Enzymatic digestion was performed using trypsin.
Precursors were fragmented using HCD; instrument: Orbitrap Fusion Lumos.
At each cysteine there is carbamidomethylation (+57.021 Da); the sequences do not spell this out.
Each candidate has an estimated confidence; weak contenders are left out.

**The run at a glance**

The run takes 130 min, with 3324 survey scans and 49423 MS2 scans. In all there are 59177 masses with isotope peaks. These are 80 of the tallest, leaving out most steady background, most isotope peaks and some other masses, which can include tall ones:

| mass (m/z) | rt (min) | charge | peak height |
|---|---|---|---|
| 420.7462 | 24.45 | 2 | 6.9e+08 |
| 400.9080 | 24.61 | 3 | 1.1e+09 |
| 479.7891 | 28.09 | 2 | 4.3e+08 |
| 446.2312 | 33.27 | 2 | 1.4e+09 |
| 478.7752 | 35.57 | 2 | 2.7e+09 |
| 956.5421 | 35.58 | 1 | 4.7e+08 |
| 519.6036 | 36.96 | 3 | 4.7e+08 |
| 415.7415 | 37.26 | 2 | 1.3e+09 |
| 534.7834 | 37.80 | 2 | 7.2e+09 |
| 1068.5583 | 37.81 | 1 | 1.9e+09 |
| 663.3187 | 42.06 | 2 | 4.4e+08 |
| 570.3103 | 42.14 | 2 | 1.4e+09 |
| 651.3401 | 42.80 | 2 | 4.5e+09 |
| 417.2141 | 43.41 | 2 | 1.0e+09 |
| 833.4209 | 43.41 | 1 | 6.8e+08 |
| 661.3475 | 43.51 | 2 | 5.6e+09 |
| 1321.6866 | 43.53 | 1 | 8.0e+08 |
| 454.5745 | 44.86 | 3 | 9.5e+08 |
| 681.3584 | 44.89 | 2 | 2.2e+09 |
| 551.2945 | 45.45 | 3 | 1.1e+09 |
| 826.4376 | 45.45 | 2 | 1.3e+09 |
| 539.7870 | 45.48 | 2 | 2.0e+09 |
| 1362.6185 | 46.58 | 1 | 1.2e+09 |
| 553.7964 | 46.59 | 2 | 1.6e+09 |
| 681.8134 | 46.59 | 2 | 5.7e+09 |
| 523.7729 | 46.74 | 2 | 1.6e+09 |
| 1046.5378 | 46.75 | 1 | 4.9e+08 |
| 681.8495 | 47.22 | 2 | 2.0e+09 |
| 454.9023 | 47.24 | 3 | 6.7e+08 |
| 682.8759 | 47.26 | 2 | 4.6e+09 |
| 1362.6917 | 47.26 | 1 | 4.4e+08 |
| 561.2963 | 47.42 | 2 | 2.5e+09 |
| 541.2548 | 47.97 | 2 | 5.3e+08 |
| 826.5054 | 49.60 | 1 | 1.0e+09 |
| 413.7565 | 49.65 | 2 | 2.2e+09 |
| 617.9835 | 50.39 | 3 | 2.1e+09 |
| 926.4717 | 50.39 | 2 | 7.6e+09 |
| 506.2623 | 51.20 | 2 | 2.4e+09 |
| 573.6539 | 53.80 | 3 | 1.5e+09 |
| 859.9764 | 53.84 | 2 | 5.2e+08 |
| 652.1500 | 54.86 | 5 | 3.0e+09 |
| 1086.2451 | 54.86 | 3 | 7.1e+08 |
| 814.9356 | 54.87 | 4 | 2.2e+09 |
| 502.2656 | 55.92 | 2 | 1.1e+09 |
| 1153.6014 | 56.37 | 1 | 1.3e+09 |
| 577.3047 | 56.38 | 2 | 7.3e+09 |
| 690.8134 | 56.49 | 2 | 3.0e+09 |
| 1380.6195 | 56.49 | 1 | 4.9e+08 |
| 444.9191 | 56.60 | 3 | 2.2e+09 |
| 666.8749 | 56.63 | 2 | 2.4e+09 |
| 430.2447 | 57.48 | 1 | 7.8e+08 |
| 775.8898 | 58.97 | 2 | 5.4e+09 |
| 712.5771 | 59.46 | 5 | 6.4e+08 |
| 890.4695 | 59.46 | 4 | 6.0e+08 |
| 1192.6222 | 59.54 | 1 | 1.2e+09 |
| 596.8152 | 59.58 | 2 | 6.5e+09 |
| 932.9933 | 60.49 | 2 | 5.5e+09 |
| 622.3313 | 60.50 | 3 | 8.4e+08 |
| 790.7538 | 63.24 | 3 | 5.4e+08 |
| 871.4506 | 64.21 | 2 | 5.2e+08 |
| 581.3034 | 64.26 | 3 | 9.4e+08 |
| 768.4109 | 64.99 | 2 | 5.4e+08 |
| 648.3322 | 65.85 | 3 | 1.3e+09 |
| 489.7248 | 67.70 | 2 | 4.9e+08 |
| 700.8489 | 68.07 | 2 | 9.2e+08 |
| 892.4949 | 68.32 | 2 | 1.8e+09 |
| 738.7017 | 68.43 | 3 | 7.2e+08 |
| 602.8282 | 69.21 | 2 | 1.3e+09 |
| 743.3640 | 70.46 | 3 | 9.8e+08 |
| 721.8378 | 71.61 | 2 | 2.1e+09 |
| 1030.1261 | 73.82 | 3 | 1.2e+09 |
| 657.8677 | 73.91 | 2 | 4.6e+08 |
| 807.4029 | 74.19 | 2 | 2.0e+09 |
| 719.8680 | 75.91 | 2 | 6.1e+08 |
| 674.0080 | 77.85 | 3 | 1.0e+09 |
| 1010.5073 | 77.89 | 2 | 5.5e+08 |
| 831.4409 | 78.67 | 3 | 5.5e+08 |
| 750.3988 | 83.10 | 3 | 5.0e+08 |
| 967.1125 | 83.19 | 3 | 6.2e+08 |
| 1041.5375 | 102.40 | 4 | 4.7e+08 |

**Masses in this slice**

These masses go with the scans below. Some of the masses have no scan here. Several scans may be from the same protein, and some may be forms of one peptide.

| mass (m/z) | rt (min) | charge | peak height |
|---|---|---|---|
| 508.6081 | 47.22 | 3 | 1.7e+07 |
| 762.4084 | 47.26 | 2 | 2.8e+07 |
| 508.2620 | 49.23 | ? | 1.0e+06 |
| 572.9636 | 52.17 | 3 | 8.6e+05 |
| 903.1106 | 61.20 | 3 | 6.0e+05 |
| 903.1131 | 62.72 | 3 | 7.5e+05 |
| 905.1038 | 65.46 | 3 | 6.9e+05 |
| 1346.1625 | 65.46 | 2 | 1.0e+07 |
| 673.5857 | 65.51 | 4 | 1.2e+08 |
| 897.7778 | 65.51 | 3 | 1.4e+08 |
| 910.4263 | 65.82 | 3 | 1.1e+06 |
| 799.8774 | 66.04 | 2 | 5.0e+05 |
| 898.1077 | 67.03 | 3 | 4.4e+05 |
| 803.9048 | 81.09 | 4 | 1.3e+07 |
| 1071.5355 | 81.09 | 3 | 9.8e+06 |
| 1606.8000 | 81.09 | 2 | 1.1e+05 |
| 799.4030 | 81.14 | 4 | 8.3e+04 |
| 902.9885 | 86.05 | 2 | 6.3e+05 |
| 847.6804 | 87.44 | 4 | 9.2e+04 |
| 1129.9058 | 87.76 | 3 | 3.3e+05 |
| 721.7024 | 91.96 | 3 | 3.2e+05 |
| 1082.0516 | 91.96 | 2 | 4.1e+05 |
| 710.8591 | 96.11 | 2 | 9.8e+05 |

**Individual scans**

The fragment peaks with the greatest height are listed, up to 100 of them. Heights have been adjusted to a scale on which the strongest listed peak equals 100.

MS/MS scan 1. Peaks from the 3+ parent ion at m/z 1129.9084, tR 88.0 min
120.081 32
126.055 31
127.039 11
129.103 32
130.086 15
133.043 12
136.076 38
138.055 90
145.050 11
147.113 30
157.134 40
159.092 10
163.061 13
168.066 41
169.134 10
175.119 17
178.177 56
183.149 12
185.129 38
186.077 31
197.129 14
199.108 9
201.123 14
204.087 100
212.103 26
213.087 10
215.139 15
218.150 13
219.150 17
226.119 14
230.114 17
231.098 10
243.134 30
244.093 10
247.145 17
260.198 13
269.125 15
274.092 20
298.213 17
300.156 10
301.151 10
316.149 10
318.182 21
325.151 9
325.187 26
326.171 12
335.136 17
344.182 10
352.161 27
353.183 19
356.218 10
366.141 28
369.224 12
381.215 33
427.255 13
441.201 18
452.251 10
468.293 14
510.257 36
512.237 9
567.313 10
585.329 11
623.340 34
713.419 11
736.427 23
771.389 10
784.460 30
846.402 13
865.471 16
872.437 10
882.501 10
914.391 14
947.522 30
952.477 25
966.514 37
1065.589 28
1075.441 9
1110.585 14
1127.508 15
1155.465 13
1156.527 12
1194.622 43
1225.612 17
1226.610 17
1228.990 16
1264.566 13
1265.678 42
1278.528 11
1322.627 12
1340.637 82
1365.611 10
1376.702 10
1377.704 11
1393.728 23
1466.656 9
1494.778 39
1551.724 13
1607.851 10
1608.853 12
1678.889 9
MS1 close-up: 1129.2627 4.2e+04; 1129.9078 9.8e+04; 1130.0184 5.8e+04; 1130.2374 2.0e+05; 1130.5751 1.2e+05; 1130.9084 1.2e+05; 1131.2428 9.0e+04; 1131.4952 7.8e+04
Interpretation: AIIEGTKAYYDDPNGTALTQAEVTELIEYAK (prob. 99%)
Identified fragments: 147.11 (y1) | 218.15 (y2) | 381.22 (y3) | 510.26 (y4) | 623.34 (y5) | 736.43 (y6) | 865.47 (y7) | 966.51 (y8) | 1065.59 (y9) | 1194.62 (y10) | 1265.68 (y11) | 1393.73 (y12) | 1494.78 (y13) | 1607.85 (y14) | 1678.89 (y15) | 185.13 (b2) | 298.21 (b3) | 427.26 (b4) | 585.33 (b6) | 713.42 (b7) | 784.46 (b8) | 947.52 (b9) | 1110.59 (b10) | 1225.61 (b11) | 1340.64 (b12) | 1551.72 (b14) | 129.10 (y1-H2O) | 130.09 (y1-NH3) | 201.12 (y2-NH3) | 1376.70 (y12-NH3) | 567.31 (b6-H2O) | 1322.63 (b12-H2O) | 846.40 (b16-H2O^2+) | 157.13 (a2) | 197.13 (internal LT-H2O) | 212.10 (internal PN) | 213.09 (internal DP) | 215.14 (internal LT) | 230.11 (internal TQ) | 231.10 (internal TE) | 243.13 (internal IE) | 269.13 (internal PNG) | 300.16 (internal IEG) | 301.15 (internal TQA) | 326.17 (internal TEL-H2O) | 344.18 (internal TEL) | 356.22 (internal IIE) | 136.08 (Imm-Y) | 1226.61 (b11 13C) | 1377.70 (y12-NH3 13C) | 1608.85 (y14 13C)

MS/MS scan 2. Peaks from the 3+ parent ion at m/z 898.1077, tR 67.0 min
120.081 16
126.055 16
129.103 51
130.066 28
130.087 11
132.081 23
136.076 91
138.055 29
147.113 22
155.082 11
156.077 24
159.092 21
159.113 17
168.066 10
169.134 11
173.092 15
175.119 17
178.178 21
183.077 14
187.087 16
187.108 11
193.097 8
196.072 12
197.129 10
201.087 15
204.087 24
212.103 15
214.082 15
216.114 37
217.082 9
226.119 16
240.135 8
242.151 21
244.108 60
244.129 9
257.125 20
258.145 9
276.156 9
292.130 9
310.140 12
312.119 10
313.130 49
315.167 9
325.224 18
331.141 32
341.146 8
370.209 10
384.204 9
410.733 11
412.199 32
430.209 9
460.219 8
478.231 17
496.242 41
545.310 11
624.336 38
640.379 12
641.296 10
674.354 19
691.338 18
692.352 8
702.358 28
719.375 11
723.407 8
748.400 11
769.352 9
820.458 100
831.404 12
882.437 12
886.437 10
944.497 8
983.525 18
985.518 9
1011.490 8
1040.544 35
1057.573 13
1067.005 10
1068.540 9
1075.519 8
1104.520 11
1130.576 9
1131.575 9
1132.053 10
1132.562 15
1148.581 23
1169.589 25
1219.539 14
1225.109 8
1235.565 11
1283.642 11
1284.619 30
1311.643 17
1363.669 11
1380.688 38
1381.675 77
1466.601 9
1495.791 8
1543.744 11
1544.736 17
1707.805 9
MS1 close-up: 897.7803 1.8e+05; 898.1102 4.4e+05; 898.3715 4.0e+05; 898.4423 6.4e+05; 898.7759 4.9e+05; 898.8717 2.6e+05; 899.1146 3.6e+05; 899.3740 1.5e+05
Interpretation: GWSVLQADKYYPN[Deamidated]EGYPVKGYEK (prob. 98%)
Identified fragments: 147.11 (y1) | 276.16 (y2) | 496.24 (y4) | 624.34 (y5) | 723.41 (y6) | 820.46 (y7) | 410.73 (y7^2+) | 983.53 (y8) | 1040.54 (y9) | 1169.59 (y10) | 1284.62 (y11) | 1381.68 (y12) | 691.34 (y12^2+) | 1544.74 (y13) | 1707.81 (y14) | 1011.49 (y17^2+) | 1075.52 (y18^2+) | 1132.05 (y19^2+) | 1225.11 (y21^2+) | 244.11 (b2) | 331.14 (b3) | 430.21 (b4) | 985.52 (b9) | 1148.58 (b10) | 1311.64 (b11) | 129.10 (y1-H2O) | 130.09 (y1-NH3) | 258.15 (y2-H2O) | 478.23 (y4-H2O) | 1363.67 (y12-H2O) | 1067.01 (y18-NH3^2+) | 313.13 (b3-H2O) | 412.20 (b4-H2O) | 1130.58 (b10-H2O) | 216.11 (a2) | 1283.64 (a11) | 159.11 (internal SV-CO) | 169.13 (internal PV-CO) | 187.11 (internal SV) | 197.13 (internal PV) | 242.15 (internal LQ) | 244.13 (internal DK) | 315.17 (internal ADK) | 325.22 (internal PVK) | 545.31 (internal PVKGY) | 674.35 (internal PVKGYE) | 136.08 (Imm-Y) | 159.09 (Imm-W) | 1131.58 (b10-H2O 13C) | 1132.56 (y19^2+ 13C)

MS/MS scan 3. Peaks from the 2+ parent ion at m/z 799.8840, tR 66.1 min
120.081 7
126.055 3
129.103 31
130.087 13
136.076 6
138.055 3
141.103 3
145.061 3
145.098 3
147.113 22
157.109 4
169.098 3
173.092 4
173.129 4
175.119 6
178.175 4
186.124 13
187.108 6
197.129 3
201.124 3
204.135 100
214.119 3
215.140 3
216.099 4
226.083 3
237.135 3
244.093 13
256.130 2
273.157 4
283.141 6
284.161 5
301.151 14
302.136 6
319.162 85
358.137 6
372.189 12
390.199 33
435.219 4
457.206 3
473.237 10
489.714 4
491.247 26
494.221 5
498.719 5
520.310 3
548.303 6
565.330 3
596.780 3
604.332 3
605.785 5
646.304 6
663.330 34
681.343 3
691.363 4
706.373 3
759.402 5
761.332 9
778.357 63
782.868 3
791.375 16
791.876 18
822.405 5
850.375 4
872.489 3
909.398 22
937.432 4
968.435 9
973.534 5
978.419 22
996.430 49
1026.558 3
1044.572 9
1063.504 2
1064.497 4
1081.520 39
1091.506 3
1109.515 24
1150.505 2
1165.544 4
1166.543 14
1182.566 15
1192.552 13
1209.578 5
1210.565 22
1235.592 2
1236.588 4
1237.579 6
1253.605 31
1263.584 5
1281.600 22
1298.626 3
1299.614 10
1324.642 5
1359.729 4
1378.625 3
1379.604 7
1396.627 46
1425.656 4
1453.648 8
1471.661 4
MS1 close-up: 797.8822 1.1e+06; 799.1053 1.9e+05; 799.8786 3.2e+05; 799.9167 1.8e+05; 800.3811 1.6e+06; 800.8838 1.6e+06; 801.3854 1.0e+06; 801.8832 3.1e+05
Interpretation: RFMLDDMSITANGK (prob. 90%)
Identified fragments: 147.11 (y1) | 204.14 (y2) | 435.22 (b3) | 548.30 (b4) | 663.33 (b5) | 778.36 (b6) | 909.40 (b7) | 996.43 (b8) | 498.72 (b8^2+) | 1109.52 (b9) | 1210.57 (b10) | 605.79 (b10^2+) | 1281.60 (b11) | 129.10 (y1-H2O) | 130.09 (y1-NH3) | 186.12 (y2-H2O) | 187.11 (y2-NH3) | 301.15 (y3-NH3) | 372.19 (y4-NH3) | 473.24 (y5-NH3) | 646.30 (b5-NH3) | 761.33 (b6-NH3) | 978.42 (b8-H2O) | 489.71 (b8-H2O^2+) | 1091.51 (b9-H2O) | 1192.55 (b10-H2O) | 596.78 (b10-H2O^2+) | 1263.58 (b11-H2O) | 1378.63 (b12-NH3) | 520.31 (a4) | 968.44 (a8) | 1081.52 (a9) | 1182.57 (a10) | 1253.61 (a11) | 791.38 (prec-NH3^2+) | 145.10 (internal TA-CO) | 173.09 (internal TA) | 173.13 (internal SI-CO) | 197.13 (internal IT-H2O) | 201.12 (internal SI) | 215.14 (internal IT) | 120.08 (Imm-F) | 791.88 (prec-NH3^2+ 13C)

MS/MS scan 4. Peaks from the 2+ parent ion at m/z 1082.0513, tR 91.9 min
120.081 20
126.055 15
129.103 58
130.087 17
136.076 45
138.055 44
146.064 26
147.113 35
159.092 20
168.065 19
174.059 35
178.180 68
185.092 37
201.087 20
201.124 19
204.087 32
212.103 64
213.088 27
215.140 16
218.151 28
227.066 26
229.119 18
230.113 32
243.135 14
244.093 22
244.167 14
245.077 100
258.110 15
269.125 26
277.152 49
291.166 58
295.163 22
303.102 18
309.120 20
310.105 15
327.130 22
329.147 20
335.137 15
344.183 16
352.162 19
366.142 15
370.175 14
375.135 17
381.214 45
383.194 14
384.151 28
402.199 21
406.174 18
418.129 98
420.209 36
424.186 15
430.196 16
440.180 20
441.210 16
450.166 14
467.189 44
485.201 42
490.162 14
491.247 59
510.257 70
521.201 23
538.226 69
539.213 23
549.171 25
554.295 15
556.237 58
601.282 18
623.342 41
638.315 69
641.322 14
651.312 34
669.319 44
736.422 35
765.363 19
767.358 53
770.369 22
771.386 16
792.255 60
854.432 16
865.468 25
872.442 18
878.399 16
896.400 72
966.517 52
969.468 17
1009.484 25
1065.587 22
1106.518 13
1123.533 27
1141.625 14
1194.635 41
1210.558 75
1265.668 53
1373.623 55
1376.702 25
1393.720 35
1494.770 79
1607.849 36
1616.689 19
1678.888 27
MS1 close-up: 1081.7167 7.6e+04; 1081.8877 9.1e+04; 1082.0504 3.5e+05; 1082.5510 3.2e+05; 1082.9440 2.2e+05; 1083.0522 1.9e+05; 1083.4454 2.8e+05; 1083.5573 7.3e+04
Against scan 1, the neutral mass is about 1224.62 Da lighter. The peaks in common include scan 1's y8, y9, y10, y11, y12, y13, y14 and y15.
Interpretation: DPNGTALTQAEVTELIEYAK (prob. 99%)
Identified fragments: 147.11 (y1) | 218.15 (y2) | 381.21 (y3) | 510.26 (y4) | 623.34 (y5) | 736.42 (y6) | 865.47 (y7) | 966.52 (y8) | 1065.59 (y9) | 1194.64 (y10) | 1265.67 (y11) | 1393.72 (y12) | 1494.77 (y13) | 1607.85 (y14) | 1678.89 (y15) | 213.09 (b2) | 327.13 (b3) | 384.15 (b4) | 485.20 (b5) | 556.24 (b6) | 669.32 (b7) | 770.37 (b8) | 969.47 (b10) | 129.10 (y1-H2O) | 130.09 (y1-NH3) | 201.12 (y2-NH3) | 1376.70 (y12-NH3) | 309.12 (b3-H2O) | 310.11 (b3-NH3) | 366.14 (b4-H2O) | 467.19 (b5-H2O) | 538.23 (b6-H2O) | 539.21 (b6-NH3) | 651.31 (b7-H2O) | 185.09 (a2) | 641.32 (a7) | 212.10 (internal GTA-H2O) | 230.11 (internal GTA) | 269.13 (internal PNG) | 329.15 (internal QAE) | 344.18 (internal TEL) | 370.18 (internal PNGT) | 430.20 (internal TQAE) | 441.21 (internal PNGTA) | 554.30 (internal PNGTAL) | 136.08 (Imm-Y)

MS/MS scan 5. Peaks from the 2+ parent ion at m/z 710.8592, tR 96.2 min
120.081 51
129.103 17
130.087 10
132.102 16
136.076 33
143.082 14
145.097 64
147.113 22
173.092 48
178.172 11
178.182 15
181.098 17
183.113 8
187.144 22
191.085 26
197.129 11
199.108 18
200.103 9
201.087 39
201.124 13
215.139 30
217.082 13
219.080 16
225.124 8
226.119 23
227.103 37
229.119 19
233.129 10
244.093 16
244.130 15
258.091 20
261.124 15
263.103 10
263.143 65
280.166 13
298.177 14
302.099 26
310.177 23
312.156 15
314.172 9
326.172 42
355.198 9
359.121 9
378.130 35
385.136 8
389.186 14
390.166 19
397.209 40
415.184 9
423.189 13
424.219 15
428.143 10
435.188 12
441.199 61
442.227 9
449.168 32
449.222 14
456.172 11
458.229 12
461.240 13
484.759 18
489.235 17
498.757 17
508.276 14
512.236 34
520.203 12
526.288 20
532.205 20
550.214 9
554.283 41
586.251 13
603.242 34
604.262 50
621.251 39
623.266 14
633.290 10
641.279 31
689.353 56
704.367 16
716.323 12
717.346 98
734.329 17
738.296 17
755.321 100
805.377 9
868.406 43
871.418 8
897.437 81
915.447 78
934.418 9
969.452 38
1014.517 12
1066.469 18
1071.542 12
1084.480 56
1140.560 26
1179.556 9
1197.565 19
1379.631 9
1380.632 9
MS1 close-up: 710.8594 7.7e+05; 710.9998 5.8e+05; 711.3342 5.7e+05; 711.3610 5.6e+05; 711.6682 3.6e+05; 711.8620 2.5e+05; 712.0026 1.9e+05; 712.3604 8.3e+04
Interpretation: YPEVDLPTVGSML (prob. 98%)
Identified fragments: 132.10 (y1) | 263.14 (y2) | 704.37 (y7) | 261.12 (b2) | 390.17 (b3) | 489.24 (b4) | 604.26 (b5) | 717.35 (b6) | 915.45 (b8) | 1014.52 (b9) | 1071.54 (b10) | 389.19 (y4-H2O) | 586.25 (b5-H2O) | 897.44 (b8-H2O) | 1140.56 (b11-H2O) | 233.13 (a2) | 461.24 (a4) | 689.35 (a6) | 226.12 (internal VGS-H2O) | 244.13 (internal VGS) | 280.17 (internal PTV-H2O) | 298.18 (internal PTV) | 326.17 (internal PEV) | 355.20 (internal PTVG) | 441.20 (internal PEVD) | 442.23 (internal PTVGS) | 554.28 (internal PEVDL) | 136.08 (Imm-Y)

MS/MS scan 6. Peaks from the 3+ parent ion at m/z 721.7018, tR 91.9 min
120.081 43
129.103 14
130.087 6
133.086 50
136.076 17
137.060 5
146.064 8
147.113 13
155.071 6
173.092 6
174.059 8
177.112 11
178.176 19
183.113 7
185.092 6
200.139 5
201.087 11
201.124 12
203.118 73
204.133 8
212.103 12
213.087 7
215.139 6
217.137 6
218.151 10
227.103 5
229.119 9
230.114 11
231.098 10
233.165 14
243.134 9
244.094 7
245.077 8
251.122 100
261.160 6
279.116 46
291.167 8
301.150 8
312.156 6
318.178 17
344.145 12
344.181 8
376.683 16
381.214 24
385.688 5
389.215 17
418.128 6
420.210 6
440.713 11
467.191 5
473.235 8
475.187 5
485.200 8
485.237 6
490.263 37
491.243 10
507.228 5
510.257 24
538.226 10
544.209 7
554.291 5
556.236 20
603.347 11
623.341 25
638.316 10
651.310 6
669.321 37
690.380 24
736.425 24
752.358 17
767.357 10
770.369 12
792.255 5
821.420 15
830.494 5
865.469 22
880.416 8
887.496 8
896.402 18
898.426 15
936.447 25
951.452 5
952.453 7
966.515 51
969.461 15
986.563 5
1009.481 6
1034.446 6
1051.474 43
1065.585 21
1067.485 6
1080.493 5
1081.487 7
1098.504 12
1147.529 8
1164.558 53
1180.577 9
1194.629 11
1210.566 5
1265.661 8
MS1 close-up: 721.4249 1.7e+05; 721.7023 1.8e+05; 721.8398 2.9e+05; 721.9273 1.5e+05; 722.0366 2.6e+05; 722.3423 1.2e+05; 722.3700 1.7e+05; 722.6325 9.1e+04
Same neutral mass as scan 4, at another charge and at about the same time. Shared peaks include that scan's y4, y5, y6, y7, y8, y9, y10 and y11.
Interpretation: DPNGTALTQAEVTELIEYAK (prob. 98%)
Identified fragments: 147.11 (y1) | 218.15 (y2) | 381.21 (y3) | 510.26 (y4) | 623.34 (y5) | 736.43 (y6) | 865.47 (y7) | 966.52 (y8) | 1065.59 (y9) | 1194.63 (y10) | 1265.66 (y11) | 213.09 (b2) | 485.20 (b5) | 556.24 (b6) | 669.32 (b7) | 770.37 (b8) | 898.43 (b9) | 969.46 (b10) | 1098.50 (b11) | 129.10 (y1-H2O) | 130.09 (y1-NH3) | 200.14 (y2-H2O) | 201.12 (y2-NH3) | 467.19 (b5-H2O) | 538.23 (b6-H2O) | 651.31 (b7-H2O) | 752.36 (b8-H2O) | 880.42 (b9-H2O) | 951.45 (b10-H2O) | 1080.49 (b11-H2O) | 1081.49 (b11-NH3) | 185.09 (a2) | 212.10 (internal GTA-H2O) | 230.11 (internal GTA) | 301.15 (internal TQA) | 344.18 (internal TEL) | 554.29 (internal PNGTAL) | 136.08 (Imm-Y)

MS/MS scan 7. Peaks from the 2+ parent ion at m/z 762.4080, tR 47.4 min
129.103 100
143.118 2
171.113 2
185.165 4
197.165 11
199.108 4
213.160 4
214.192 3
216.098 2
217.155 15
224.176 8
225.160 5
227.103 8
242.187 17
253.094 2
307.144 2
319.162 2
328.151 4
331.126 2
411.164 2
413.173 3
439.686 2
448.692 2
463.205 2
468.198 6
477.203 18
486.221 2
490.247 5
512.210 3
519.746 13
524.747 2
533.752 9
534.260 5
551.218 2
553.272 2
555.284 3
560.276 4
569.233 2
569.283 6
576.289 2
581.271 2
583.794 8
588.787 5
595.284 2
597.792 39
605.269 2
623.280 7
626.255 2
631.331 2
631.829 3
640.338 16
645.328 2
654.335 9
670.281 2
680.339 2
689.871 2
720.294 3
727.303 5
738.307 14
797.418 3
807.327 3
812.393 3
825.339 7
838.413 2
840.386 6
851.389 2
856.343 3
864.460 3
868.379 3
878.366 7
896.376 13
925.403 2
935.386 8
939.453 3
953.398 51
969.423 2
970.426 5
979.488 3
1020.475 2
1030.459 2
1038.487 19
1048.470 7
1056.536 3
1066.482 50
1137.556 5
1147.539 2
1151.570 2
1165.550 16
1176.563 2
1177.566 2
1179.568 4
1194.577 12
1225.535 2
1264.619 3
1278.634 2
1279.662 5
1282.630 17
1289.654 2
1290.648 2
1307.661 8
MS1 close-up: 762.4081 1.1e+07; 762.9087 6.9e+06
Interpretation: KLPETGTHDSAGLVV (prob. 99%)
Identified fragments: 217.16 (y2) | 797.42 (y8) | 1056.54 (y11) | 1282.63 (y13) | 242.19 (b2) | 864.46 (b8) | 979.49 (b9) | 490.25 (b9^2+) | 1137.56 (b11) | 569.28 (b11^2+) | 1194.58 (b12) | 597.79 (b12^2+) | 1307.66 (b13) | 654.34 (b13^2+) | 1264.62 (y13-H2O) | 224.18 (b2-H2O) | 225.16 (b2-NH3) | 560.28 (b11-H2O^2+) | 1176.56 (b12-H2O) | 588.79 (b12-H2O^2+) | 1289.65 (b13-H2O) | 645.33 (b13-H2O^2+) | 214.19 (a2) | 1279.66 (a13) | 216.10 (internal SAG) | 328.15 (internal PET) | 331.13 (internal DSAG) | 411.16 (internal GTHD) | 486.22 (internal PETGT) | 623.28 (internal PETGTH) | 1177.57 (b12-H2O 13C) | 1290.65 (b13-H2O 13C)

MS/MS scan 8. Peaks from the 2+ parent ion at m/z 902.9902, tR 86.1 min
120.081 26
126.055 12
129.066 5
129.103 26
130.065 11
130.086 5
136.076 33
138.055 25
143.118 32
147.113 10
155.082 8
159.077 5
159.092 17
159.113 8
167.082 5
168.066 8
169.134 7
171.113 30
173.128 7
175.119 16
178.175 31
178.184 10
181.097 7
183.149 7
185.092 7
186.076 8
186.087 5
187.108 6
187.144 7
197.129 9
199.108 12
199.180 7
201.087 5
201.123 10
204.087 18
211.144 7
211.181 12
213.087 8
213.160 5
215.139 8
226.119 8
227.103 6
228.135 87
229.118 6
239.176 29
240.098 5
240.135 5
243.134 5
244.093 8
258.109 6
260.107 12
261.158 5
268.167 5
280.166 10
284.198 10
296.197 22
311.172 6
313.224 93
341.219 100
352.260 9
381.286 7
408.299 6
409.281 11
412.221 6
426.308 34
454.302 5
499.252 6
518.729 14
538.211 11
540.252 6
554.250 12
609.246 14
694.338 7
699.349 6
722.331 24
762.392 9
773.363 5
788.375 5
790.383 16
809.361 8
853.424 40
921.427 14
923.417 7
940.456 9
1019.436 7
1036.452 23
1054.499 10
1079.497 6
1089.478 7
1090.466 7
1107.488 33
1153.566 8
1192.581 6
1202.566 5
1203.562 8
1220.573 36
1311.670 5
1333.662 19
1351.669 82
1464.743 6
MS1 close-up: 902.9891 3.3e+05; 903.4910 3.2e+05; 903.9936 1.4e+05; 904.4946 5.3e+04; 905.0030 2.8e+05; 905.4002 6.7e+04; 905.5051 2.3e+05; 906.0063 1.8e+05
Interpretation: GIGLIPTVNSPGHMDAIL (prob. 99%)
Identified fragments: 699.35 (y6) | 853.42 (y8) | 940.46 (y9) | 1054.50 (y10) | 1153.57 (y11) | 1351.67 (y13) | 1464.74 (y14) | 171.11 (b2) | 228.14 (b3) | 341.22 (b4) | 454.30 (b5) | 1333.66 (y13-H2O) | 143.12 (a2) | 313.22 (a4) | 426.31 (a5) | 284.20 (internal IGL) | 412.22 (internal PTVN) | 499.25 (internal PTVNS) | 538.21 (internal PGHMD) | 609.25 (internal PGHMDA)

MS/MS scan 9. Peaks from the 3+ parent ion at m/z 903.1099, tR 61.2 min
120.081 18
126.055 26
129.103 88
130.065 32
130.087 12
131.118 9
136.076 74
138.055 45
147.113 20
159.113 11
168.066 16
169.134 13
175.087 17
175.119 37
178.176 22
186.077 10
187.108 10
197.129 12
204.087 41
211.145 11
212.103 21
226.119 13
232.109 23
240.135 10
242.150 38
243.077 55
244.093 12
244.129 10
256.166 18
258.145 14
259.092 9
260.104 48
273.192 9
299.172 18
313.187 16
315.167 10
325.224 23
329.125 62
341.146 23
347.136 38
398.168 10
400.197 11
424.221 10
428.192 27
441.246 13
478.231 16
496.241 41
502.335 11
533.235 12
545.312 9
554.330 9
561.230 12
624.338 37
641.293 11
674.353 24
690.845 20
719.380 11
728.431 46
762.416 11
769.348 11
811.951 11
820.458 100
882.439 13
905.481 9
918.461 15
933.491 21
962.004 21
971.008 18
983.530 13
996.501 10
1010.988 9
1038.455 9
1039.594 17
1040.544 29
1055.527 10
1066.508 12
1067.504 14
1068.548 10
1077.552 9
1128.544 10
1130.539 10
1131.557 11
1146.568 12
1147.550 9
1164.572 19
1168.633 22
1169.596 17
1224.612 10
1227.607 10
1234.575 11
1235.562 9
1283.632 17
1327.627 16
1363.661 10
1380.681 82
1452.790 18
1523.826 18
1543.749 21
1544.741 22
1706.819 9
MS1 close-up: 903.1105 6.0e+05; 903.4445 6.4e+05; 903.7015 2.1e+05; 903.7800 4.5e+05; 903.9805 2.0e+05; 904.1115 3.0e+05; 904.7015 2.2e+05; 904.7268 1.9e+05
Against scan 2, this peptide measures about 15.01 Da heavier. Recurring here: that scan's y1, y4, y5, y7, y8, y9 and y10.
Interpretation: GW[Oxidation]SVLQADKYYPNEGYPVKGYEK (prob. 75%)
Identified fragments: 147.11 (y1) | 496.24 (y4) | 624.34 (y5) | 820.46 (y7) | 983.53 (y8) | 1040.54 (y9) | 1169.60 (y10) | 1283.63 (y11) | 1380.68 (y12) | 690.85 (y12^2+) | 1543.75 (y13) | 1706.82 (y14) | 1010.99 (y17^2+) | 1131.56 (y19^2+) | 1224.61 (y21^2+) | 260.10 (b2) | 347.14 (b3) | 1164.57 (b10) | 1327.63 (b11) | 129.10 (y1-H2O) | 130.09 (y1-NH3) | 258.15 (y2-H2O) | 478.23 (y4-H2O) | 1363.66 (y12-NH3) | 1066.51 (y18-NH3^2+) | 329.13 (b3-H2O) | 428.19 (b4-H2O) | 1146.57 (b10-H2O) | 1147.55 (b10-NH3) | 232.11 (a2) | 159.11 (internal SV-CO) | 169.13 (internal PV-CO) | 187.11 (internal SV) | 197.13 (internal PV) | 212.10 (internal PN) | 242.15 (internal LQ) | 244.09 (internal NE) | 244.13 (internal DK) | 313.19 (internal LQA) | 315.17 (internal ADK) | 325.22 (internal PVK) | 341.15 (internal PNE) | 398.17 (internal PNEG) | 545.31 (internal PVKGY) | 561.23 (internal PNEGY) | 674.35 (internal PVKGYE) | 136.08 (Imm-Y) | 1544.74 (y13 13C)

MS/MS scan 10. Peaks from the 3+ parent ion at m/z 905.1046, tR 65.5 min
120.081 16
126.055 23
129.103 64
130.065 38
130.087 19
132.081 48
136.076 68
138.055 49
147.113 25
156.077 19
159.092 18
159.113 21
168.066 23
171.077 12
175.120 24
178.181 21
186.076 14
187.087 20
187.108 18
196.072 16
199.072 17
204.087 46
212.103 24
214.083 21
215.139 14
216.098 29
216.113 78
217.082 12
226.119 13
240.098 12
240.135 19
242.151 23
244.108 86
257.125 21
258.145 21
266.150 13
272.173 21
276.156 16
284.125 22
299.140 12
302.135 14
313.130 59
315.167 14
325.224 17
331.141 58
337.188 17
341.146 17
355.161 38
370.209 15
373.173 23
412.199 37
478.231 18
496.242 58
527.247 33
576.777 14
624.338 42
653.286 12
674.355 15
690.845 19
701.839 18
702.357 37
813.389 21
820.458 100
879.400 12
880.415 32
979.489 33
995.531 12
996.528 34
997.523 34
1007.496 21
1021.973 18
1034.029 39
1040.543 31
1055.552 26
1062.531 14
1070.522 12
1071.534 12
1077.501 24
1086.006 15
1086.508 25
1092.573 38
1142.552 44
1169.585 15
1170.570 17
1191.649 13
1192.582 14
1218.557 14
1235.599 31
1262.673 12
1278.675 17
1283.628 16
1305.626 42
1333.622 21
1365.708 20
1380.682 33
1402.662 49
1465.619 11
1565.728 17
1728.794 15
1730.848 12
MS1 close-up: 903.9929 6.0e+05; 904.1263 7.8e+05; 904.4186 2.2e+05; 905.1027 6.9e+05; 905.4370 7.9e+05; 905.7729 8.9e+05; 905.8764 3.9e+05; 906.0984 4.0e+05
Relative to scan 2, this peptide measures about 20.99 Da heavier. Recurring here: that scan's b3, y1, y2, y4, y5, y7, y9 and y10. Shifted by that mass, divided by the ion's charge: that scan's y17^2+ to 1021.97, y18^2+ to 1086.01, y19^2+ to 1142.55, y21^2+ to 1235.60.
Interpretation: GWSVLQADKYYPNEGYPVKGYEK + a sodium ion in place of a proton (+21.982 Da) (site open) (prob. 90%)
Identified fragments: 147.11 (y1) | 276.16 (y2) | 496.24 (y4) | 624.34 (y5) | 820.46 (y7) | 1040.54 (y9) | 1169.59 (y10) | 1283.63 (y11) | 1380.68 (y12) | 690.85 (y12^2+) | 1021.97 (y17^2+) | 1086.01 (y18^2+) | 1142.55 (y19^2+) | 1235.60 (y21^2+) | 244.11 (b2) | 331.14 (b3) | 879.40 (b8) | 1007.50 (b9) | 1333.62 (b11) | 129.10 (y1-H2O) | 130.09 (y1-NH3) | 258.15 (y2-H2O) | 478.23 (y4-H2O) | 1077.50 (y18-NH3^2+) | 313.13 (b3-H2O) | 412.20 (b4-H2O) | 576.78 (b10-H2O^2+) | 216.11 (a2) | 1305.63 (a11) | 325.22 (internal PVK) | 341.15 (internal PNE) | 674.36 (internal PVKGYE) | 136.08 (Imm-Y) | 159.09 (Imm-W) | 1086.51 (y18^2+ 13C)

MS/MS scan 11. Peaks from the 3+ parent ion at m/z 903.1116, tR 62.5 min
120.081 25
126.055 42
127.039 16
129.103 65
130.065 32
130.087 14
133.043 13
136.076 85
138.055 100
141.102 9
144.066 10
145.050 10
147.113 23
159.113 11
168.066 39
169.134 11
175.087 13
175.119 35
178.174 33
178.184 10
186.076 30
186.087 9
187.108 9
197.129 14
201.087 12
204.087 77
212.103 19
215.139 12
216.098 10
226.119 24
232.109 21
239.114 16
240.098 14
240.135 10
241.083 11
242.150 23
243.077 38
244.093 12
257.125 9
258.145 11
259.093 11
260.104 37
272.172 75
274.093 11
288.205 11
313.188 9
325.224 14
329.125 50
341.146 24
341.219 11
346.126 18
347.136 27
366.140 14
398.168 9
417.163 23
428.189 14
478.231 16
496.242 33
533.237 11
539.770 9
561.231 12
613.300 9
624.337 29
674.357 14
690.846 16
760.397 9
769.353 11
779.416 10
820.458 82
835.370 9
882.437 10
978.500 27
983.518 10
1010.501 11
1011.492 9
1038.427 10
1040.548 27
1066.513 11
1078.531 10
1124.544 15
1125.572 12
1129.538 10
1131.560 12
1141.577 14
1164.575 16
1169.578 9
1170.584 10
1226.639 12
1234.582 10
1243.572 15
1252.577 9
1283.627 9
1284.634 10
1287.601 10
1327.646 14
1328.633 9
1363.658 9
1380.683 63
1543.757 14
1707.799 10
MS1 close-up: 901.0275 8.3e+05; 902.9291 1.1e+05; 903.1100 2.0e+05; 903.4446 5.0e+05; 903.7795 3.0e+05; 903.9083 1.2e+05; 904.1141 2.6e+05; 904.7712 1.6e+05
Relative to scan 10, this peptide measures about 5.98 Da lighter. The peaks in common include scan 10's y4, y5, y7, y9, y10, y11, y12 and y12^2+. Shifted by that mass: that scan's b11 to 1327.65.
Interpretation: GW[Oxidation]SVLQADKYYPNEGYPVKGYEK (prob. 75%)
Identified fragments: 147.11 (y1) | 496.24 (y4) | 624.34 (y5) | 820.46 (y7) | 983.52 (y8) | 1040.55 (y9) | 1169.58 (y10) | 1283.63 (y11) | 1380.68 (y12) | 690.85 (y12^2+) | 1543.76 (y13) | 1131.56 (y19^2+) | 260.10 (b2) | 347.14 (b3) | 1164.58 (b10) | 1327.65 (b11) | 129.10 (y1-H2O) | 130.09 (y1-NH3) | 258.15 (y2-H2O) | 478.23 (y4-H2O) | 1363.66 (y12-NH3) | 1066.51 (y18-NH3^2+) | 329.13 (b3-H2O) | 232.11 (a2) | 313.19 (internal LQA) | 325.22 (internal PVK) | 341.15 (internal PNE) | 341.22 (internal VLQ) | 398.17 (internal PNEG) | 561.23 (internal PNEGY) | 674.36 (internal PVKGYE) | 136.08 (Imm-Y) | 1170.58 (y10 13C) | 1284.63 (y11 13C)

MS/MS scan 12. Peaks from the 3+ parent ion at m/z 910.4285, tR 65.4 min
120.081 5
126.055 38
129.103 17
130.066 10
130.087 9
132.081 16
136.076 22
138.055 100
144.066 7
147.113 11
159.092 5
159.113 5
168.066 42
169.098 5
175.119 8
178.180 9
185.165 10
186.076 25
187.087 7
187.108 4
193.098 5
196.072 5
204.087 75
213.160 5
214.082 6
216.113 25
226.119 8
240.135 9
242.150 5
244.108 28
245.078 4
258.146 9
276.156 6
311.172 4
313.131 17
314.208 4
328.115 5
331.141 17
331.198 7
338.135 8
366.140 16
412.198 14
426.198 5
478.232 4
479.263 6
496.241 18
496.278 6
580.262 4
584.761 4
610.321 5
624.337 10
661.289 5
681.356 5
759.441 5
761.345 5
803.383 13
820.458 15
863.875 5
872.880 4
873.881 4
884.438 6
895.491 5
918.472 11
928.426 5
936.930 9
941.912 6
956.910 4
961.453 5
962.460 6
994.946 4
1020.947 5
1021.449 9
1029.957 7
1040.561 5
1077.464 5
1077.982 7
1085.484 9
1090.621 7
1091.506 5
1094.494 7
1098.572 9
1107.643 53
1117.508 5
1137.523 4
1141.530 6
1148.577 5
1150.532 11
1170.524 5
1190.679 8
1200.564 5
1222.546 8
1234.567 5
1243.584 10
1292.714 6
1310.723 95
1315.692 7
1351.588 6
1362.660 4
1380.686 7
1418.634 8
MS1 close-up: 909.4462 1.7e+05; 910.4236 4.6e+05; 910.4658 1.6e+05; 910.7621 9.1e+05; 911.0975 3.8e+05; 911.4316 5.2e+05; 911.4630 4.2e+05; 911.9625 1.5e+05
Compared with scan 10, the neutral mass is about 15.97 Da heavier. Shared peaks include scan 10's b2, b3, y1, y2, y4, y5 and y7. Shifted by that mass, divided by the ion's charge: that scan's y17^2+ to 1029.96, y19^2+ to 1150.53, y21^2+ to 1243.58.
Interpretation: GWSVLQADKYYPNEGYPVKGYEK and a calcium ion in place of two protons (+37.947 Da), position not fixed by the fragments (prob. 90%)
Identified fragments: 147.11 (y1) | 276.16 (y2) | 496.24 (y4) | 624.34 (y5) | 820.46 (y7) | 661.29 (y11^2+) | 1418.63 (y12) | 872.88 (y14^2+) | 936.93 (y15^2+) | 1029.96 (y17^2+) | 1150.53 (y19^2+) | 1243.58 (y21^2+) | 244.11 (b2) | 331.14 (b3) | 1148.58 (b10) | 873.88 (b15^2+) | 1117.51 (b19^2+) | 129.10 (y1-H2O) | 130.09 (y1-NH3) | 258.15 (y2-H2O) | 478.23 (y4-H2O) | 863.88 (y14-H2O^2+) | 1021.45 (y17-NH3^2+) | 1085.48 (y18-NH3^2+) | 1141.53 (y19-H2O^2+) | 313.13 (b3-H2O) | 412.20 (b4-H2O) | 1137.52 (b20-NH3^2+) | 216.11 (a2) | 136.08 (Imm-Y) | 159.09 (Imm-W)

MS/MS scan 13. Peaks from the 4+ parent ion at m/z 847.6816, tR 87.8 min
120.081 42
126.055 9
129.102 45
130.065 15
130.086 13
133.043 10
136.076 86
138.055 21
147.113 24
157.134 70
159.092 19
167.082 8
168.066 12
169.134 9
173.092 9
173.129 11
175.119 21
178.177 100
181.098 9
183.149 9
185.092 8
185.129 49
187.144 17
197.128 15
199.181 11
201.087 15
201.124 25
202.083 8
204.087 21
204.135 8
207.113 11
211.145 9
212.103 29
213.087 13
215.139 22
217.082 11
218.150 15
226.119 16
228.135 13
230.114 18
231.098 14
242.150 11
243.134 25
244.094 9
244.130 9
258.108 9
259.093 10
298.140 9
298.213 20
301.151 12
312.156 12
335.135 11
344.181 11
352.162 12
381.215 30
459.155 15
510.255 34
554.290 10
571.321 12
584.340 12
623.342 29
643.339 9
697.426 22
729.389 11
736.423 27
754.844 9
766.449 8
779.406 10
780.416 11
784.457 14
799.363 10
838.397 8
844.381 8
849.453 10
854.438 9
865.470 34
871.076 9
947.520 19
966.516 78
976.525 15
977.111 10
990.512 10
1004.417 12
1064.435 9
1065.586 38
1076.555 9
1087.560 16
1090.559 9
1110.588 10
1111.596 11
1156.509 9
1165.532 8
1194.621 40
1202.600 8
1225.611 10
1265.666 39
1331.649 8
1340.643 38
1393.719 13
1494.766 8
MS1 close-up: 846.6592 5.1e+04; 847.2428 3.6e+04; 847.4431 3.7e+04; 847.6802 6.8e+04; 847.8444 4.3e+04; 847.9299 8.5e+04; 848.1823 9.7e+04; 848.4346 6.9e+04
Same neutral mass as scan 1, in a different charge state and at about the same time. Recurring here: that scan's y6, y7, y8, y9, y10, y11, y12 and y13.
Interpretation: AIIEGTKAYYDDPNGTALTQAEVTELIEYAK (prob. 99%)
Identified fragments: 147.11 (y1) | 218.15 (y2) | 381.22 (y3) | 510.26 (y4) | 623.34 (y5) | 736.42 (y6) | 865.47 (y7) | 966.52 (y8) | 1065.59 (y9) | 1194.62 (y10) | 1265.67 (y11) | 1393.72 (y12) | 1494.77 (y13) | 185.13 (b2) | 298.21 (b3) | 784.46 (b8) | 947.52 (b9) | 1110.59 (b10) | 1225.61 (b11) | 1340.64 (b12) | 129.10 (y1-H2O) | 130.09 (y1-NH3) | 201.12 (y2-NH3) | 766.45 (b8-H2O) | 1202.60 (b23-H2O^2+) | 157.13 (a2) | 173.09 (internal TA) | 185.09 (internal DP-CO) | 187.14 (internal LT-CO) | 197.13 (internal LT-H2O) | 201.09 (internal AE) | 212.10 (internal PN) | 213.09 (internal DP) | 215.14 (internal LT) | 230.11 (internal TQ) | 231.10 (internal TE) | 243.13 (internal IE) | 301.15 (internal TQA) | 344.18 (internal TEL) | 554.29 (internal PNGTAL) | 136.08 (Imm-Y) | 1111.60 (b10 13C)

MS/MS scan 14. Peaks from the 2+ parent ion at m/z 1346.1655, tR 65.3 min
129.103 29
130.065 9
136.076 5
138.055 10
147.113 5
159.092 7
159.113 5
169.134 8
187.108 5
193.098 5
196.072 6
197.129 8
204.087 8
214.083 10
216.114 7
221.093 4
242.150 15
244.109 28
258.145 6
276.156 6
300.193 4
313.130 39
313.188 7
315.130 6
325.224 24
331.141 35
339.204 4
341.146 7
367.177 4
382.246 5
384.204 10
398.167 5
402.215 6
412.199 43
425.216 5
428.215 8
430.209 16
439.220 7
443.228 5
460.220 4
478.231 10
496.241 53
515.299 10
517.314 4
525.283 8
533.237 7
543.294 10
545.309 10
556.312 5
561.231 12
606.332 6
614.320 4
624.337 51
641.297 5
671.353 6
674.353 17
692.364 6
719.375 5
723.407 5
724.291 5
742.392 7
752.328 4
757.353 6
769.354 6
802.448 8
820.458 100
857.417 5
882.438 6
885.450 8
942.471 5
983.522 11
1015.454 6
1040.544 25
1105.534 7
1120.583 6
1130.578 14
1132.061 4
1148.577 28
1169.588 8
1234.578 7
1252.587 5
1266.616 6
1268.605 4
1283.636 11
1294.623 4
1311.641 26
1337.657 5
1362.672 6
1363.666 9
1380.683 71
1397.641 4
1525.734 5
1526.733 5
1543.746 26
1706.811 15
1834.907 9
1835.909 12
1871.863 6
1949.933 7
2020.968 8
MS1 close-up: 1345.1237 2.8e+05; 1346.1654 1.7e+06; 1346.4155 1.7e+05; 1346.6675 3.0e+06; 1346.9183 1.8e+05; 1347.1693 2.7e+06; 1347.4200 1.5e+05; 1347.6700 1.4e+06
Compared with scan 2, this peptide measures about 0.98 Da lighter. The peaks in common include scan 2's y2, y4, y5, y6, y7, y8, y9 and y10. Shifted by that mass: that scan's y11 to 1283.64, y12 to 1380.68, y13 to 1543.75, y14 to 1706.81.
Interpretation: GWSVLQADKYYPNEGYPVKGYEK (prob. 99%)
Identified fragments: 147.11 (y1) | 276.16 (y2) | 439.22 (y3) | 496.24 (y4) | 624.34 (y5) | 723.41 (y6) | 820.46 (y7) | 983.52 (y8) | 1040.54 (y9) | 1169.59 (y10) | 1283.64 (y11) | 1380.68 (y12) | 1543.75 (y13) | 1706.81 (y14) | 1834.91 (y15) | 1949.93 (y16) | 2020.97 (y17) | 244.11 (b2) | 331.14 (b3) | 430.21 (b4) | 543.29 (b5) | 671.35 (b6) | 742.39 (b7) | 857.42 (b8) | 1148.58 (b10) | 1311.64 (b11) | 1871.86 (b16) | 129.10 (y1-H2O) | 258.15 (y2-H2O) | 478.23 (y4-H2O) | 606.33 (y5-H2O) | 802.45 (y7-H2O) | 1362.67 (y12-H2O) | 1363.67 (y12-NH3) | 1525.73 (y13-H2O) | 1526.73 (y13-NH3) | 313.13 (b3-H2O) | 412.20 (b4-H2O) | 525.28 (b5-H2O) | 1294.62 (b11-NH3) | 216.11 (a2) | 402.22 (a4) | 515.30 (a5) | 1120.58 (a10) | 1337.66 (prec-NH3^2+) | 159.11 (internal SV-CO) | 169.13 (internal PV-CO) | 187.11 (internal SV) | 193.10 (internal GY-CO) | 197.13 (internal PV) | 221.09 (internal GY) | 242.15 (internal LQ) | 300.19 (internal SVL) | 313.19 (internal LQA) | 315.13 (internal QAD) | 325.22 (internal PVK) | 341.15 (internal PNE) | 382.25 (internal PVKG) | 398.17 (internal PNEG) | 428.22 (internal LQAD) | 443.23 (internal QADK) | 545.31 (internal PVKGY) | 561.23 (internal PNEGY) | 674.35 (internal PVKGYE) | 136.08 (Imm-Y) | 159.09 (Imm-W) | 1835.91 (y15 13C)

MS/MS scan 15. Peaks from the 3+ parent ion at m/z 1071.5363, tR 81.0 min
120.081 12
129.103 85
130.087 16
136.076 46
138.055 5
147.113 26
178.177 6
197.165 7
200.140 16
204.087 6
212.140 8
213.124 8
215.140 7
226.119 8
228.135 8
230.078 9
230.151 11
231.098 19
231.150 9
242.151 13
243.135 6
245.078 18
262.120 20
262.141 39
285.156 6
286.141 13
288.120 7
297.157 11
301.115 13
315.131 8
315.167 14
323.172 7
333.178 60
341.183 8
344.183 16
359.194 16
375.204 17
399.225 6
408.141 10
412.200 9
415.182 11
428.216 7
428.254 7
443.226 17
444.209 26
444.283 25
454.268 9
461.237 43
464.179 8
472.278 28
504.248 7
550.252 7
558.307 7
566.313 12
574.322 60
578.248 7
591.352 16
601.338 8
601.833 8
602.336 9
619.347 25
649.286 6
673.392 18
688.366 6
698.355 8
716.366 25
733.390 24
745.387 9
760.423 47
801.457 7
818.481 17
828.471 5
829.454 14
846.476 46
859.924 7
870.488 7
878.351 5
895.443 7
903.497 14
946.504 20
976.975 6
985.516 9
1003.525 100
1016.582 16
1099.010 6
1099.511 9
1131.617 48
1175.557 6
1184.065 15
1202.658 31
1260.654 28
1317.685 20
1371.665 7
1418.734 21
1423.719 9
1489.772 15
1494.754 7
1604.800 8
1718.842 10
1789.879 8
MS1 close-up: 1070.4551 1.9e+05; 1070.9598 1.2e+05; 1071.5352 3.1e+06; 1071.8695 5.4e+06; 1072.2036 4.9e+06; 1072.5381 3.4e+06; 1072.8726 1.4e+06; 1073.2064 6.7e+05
Interpretation: KTEIFNIGLDEYANDATDAKGWSVLQADK (prob. 99%)
Identified fragments: 147.11 (y1) | 262.14 (y2) | 333.18 (y3) | 461.24 (y4) | 574.32 (y5) | 673.39 (y6) | 760.42 (y7) | 946.50 (y8) | 1003.53 (y9) | 1202.66 (y11) | 601.83 (y11^2+) | 1317.69 (y12) | 1418.73 (y13) | 1489.77 (y14) | 745.39 (y14^2+) | 1604.80 (y15) | 1718.84 (y16) | 859.92 (y16^2+) | 1789.88 (y17) | 895.44 (y17^2+) | 976.98 (y18^2+) | 1099.01 (y20^2+) | 1184.07 (y22^2+) | 230.15 (b2) | 359.19 (b3) | 472.28 (b4) | 619.35 (b5) | 733.39 (b6) | 846.48 (b7) | 903.50 (b8) | 1016.58 (b9) | 1131.62 (b10) | 566.31 (b10^2+) | 1260.65 (b11) | 1423.72 (b12) | 1494.75 (b13) | 129.10 (y1-H2O) | 130.09 (y1-NH3) | 315.17 (y3-H2O) | 443.23 (y4-H2O) | 444.21 (y4-NH3) | 985.52 (y9-H2O) | 1175.56 (y22-NH3^2+) | 212.14 (b2-H2O) | 213.12 (b2-NH3) | 341.18 (b3-H2O) | 454.27 (b4-H2O) | 601.34 (b5-H2O) | 716.37 (b6-NH3) | 828.47 (b7-H2O) | 829.45 (b7-NH3) | 444.28 (a4) | 591.35 (a5) | 818.48 (a7) | 200.14 (internal AK) | 215.14 (internal EI-CO) | 228.14 (internal NI) | 230.08 (internal ND) | 231.10 (internal TE) | 242.15 (internal LQ) | 243.14 (internal EI) | 245.08 (internal DE) | 262.12 (internal FN) | 285.16 (internal NIG) | 286.14 (internal GLD) | 288.12 (internal DAT) | 301.12 (internal AND) | 315.13 (internal QAD) | 344.18 (internal TEI) | 375.20 (internal IFN) | 399.23 (internal IGLD) | 408.14 (internal DEY) | 415.18 (internal GLDE) | 428.22 (internal LQAD) | 428.25 (internal SVLQ) | 464.18 (internal YAND) | 504.25 (internal EIFN) | 120.08 (Imm-F) | 136.08 (Imm-Y) | 602.34 (y11^2+ 13C) | 1099.51 (y20^2+ 13C)

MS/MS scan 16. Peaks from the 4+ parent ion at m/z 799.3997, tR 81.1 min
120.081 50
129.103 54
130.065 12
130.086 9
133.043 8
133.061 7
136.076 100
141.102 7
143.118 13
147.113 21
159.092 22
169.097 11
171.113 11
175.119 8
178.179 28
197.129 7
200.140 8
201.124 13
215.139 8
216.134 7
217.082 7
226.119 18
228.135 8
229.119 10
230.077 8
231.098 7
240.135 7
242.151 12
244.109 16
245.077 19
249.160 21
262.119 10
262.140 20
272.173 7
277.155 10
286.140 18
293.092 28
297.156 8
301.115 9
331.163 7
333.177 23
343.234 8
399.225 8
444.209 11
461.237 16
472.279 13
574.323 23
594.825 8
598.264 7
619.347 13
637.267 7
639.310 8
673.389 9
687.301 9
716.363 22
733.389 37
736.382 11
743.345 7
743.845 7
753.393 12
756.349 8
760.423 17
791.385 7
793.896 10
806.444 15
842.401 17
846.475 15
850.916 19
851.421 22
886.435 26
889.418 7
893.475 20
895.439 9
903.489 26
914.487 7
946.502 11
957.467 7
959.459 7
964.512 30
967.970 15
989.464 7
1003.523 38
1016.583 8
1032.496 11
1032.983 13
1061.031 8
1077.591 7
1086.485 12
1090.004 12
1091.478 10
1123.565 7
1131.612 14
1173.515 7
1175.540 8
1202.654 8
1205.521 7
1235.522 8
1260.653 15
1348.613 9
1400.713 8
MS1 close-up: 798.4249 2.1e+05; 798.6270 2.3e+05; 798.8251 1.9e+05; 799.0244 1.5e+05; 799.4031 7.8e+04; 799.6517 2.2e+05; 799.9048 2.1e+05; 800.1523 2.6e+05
Relative to scan 15, this peptide measures about 18.02 Da lighter. The peaks in common include scan 15's y3, y4, y5, y6, y7, y8, y9 and y11. Moved by the same mass, divided by the ion's charge: that scan's y13 to 1400.71, y14^2+ to 736.38, y16^2+ to 850.92, y17^2+ to 886.44, y18^2+ to 967.97.
Interpretation: KTEIFNIGLDEYANDATD[Dehydrated]AKGWSVLQADK (prob. 65%) or KTEIFNIGLDEYANDAT[Dehydrated]DAKGWSVLQADK (prob. 20%)
Identified fragments, taking the likeliest candidate: 147.11 (y1) | 262.14 (y2) | 333.18 (y3) | 461.24 (y4) | 574.32 (y5) | 673.39 (y6) | 760.42 (y7) | 946.50 (y8) | 1003.52 (y9) | 1202.65 (y11) | 1400.71 (y13) | 736.38 (y14^2+) | 793.90 (y15^2+) | 850.92 (y16^2+) | 886.44 (y17^2+) | 967.97 (y18^2+) | 1090.00 (y20^2+) | 472.28 (b4) | 619.35 (b5) | 733.39 (b6) | 846.48 (b7) | 903.49 (b8) | 1016.58 (b9) | 1131.61 (b10) | 1260.65 (b11) | 129.10 (y1-H2O) | 130.09 (y1-NH3) | 444.21 (y4-NH3) | 842.40 (y16-NH3^2+) | 959.46 (y18-NH3^2+) | 716.36 (b6-NH3) | 889.42 (b16-NH3^2+) | 143.12 (internal IG-CO) | 171.11 (internal IG) | 200.14 (internal AK) | 201.12 (internal LD-CO) | 217.08 (internal DE-CO) | 228.14 (internal NI) | 229.12 (internal LD) | 230.08 (internal ND) | 231.10 (internal TE) | 242.15 (internal LQ) | 244.11 (internal GW) | 245.08 (internal DE) | 262.12 (internal FN) | 286.14 (internal GLD) | 297.16 (internal D[Dehydrated]AK) | 301.12 (internal AND) | 399.23 (internal IGLD) | 120.08 (Imm-F) | 136.08 (Imm-Y) | 159.09 (Imm-W) | 851.42 (y16^2+ 13C)

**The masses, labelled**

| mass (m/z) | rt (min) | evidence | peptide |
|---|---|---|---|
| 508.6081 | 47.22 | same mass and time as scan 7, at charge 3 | KLPETGTHDSAGLVV |
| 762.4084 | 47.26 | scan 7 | KLPETGTHDSAGLVV |
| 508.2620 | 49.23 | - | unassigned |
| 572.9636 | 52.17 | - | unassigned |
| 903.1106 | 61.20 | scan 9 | GW[Oxidation]SVLQADKYYPNEGYPVKGYEK (uncertain) |
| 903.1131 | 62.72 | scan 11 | GW[Oxidation]SVLQADKYYPNEGYPVKGYEK (uncertain) |
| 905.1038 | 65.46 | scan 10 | GWSVLQADKYYPNEGYPVKGYEK, carrying a sodium ion in place of a proton (+21.982 Da) at an undetermined site |
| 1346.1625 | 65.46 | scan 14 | GWSVLQADKYYPNEGYPVKGYEK |
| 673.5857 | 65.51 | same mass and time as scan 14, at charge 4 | GWSVLQADKYYPNEGYPVKGYEK |
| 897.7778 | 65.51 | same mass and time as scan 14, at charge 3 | GWSVLQADKYYPNEGYPVKGYEK |
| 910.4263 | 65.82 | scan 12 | GWSVLQADKYYPNEGYPVKGYEK with a calcium ion in place of two protons (+37.947 Da) (unlocalised) |
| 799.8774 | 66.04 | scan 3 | RFMLDDMSITANGK |
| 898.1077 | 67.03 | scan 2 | GWSVLQADKYYPN[Deamidated]EGYPVKGYEK |
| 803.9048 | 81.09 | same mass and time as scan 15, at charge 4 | KTEIFNIGLDEYANDATDAKGWSVLQADK |
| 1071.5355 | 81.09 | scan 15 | KTEIFNIGLDEYANDATDAKGWSVLQADK |
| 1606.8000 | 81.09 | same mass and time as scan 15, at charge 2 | KTEIFNIGLDEYANDATDAKGWSVLQADK |
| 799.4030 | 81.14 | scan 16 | KTEIFNIGLDEYANDATD[Dehydrated]AKGWSVLQADK (site uncertain) |
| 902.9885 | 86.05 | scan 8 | GIGLIPTVNSPGHMDAIL |
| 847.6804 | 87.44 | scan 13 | AIIEGTKAYYDDPNGTALTQAEVTELIEYAK |
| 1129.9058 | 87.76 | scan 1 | AIIEGTKAYYDDPNGTALTQAEVTELIEYAK |
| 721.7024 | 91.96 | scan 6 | DPNGTALTQAEVTELIEYAK |
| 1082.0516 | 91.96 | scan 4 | DPNGTALTQAEVTELIEYAK |
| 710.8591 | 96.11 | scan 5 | YPEVDLPTVGSML |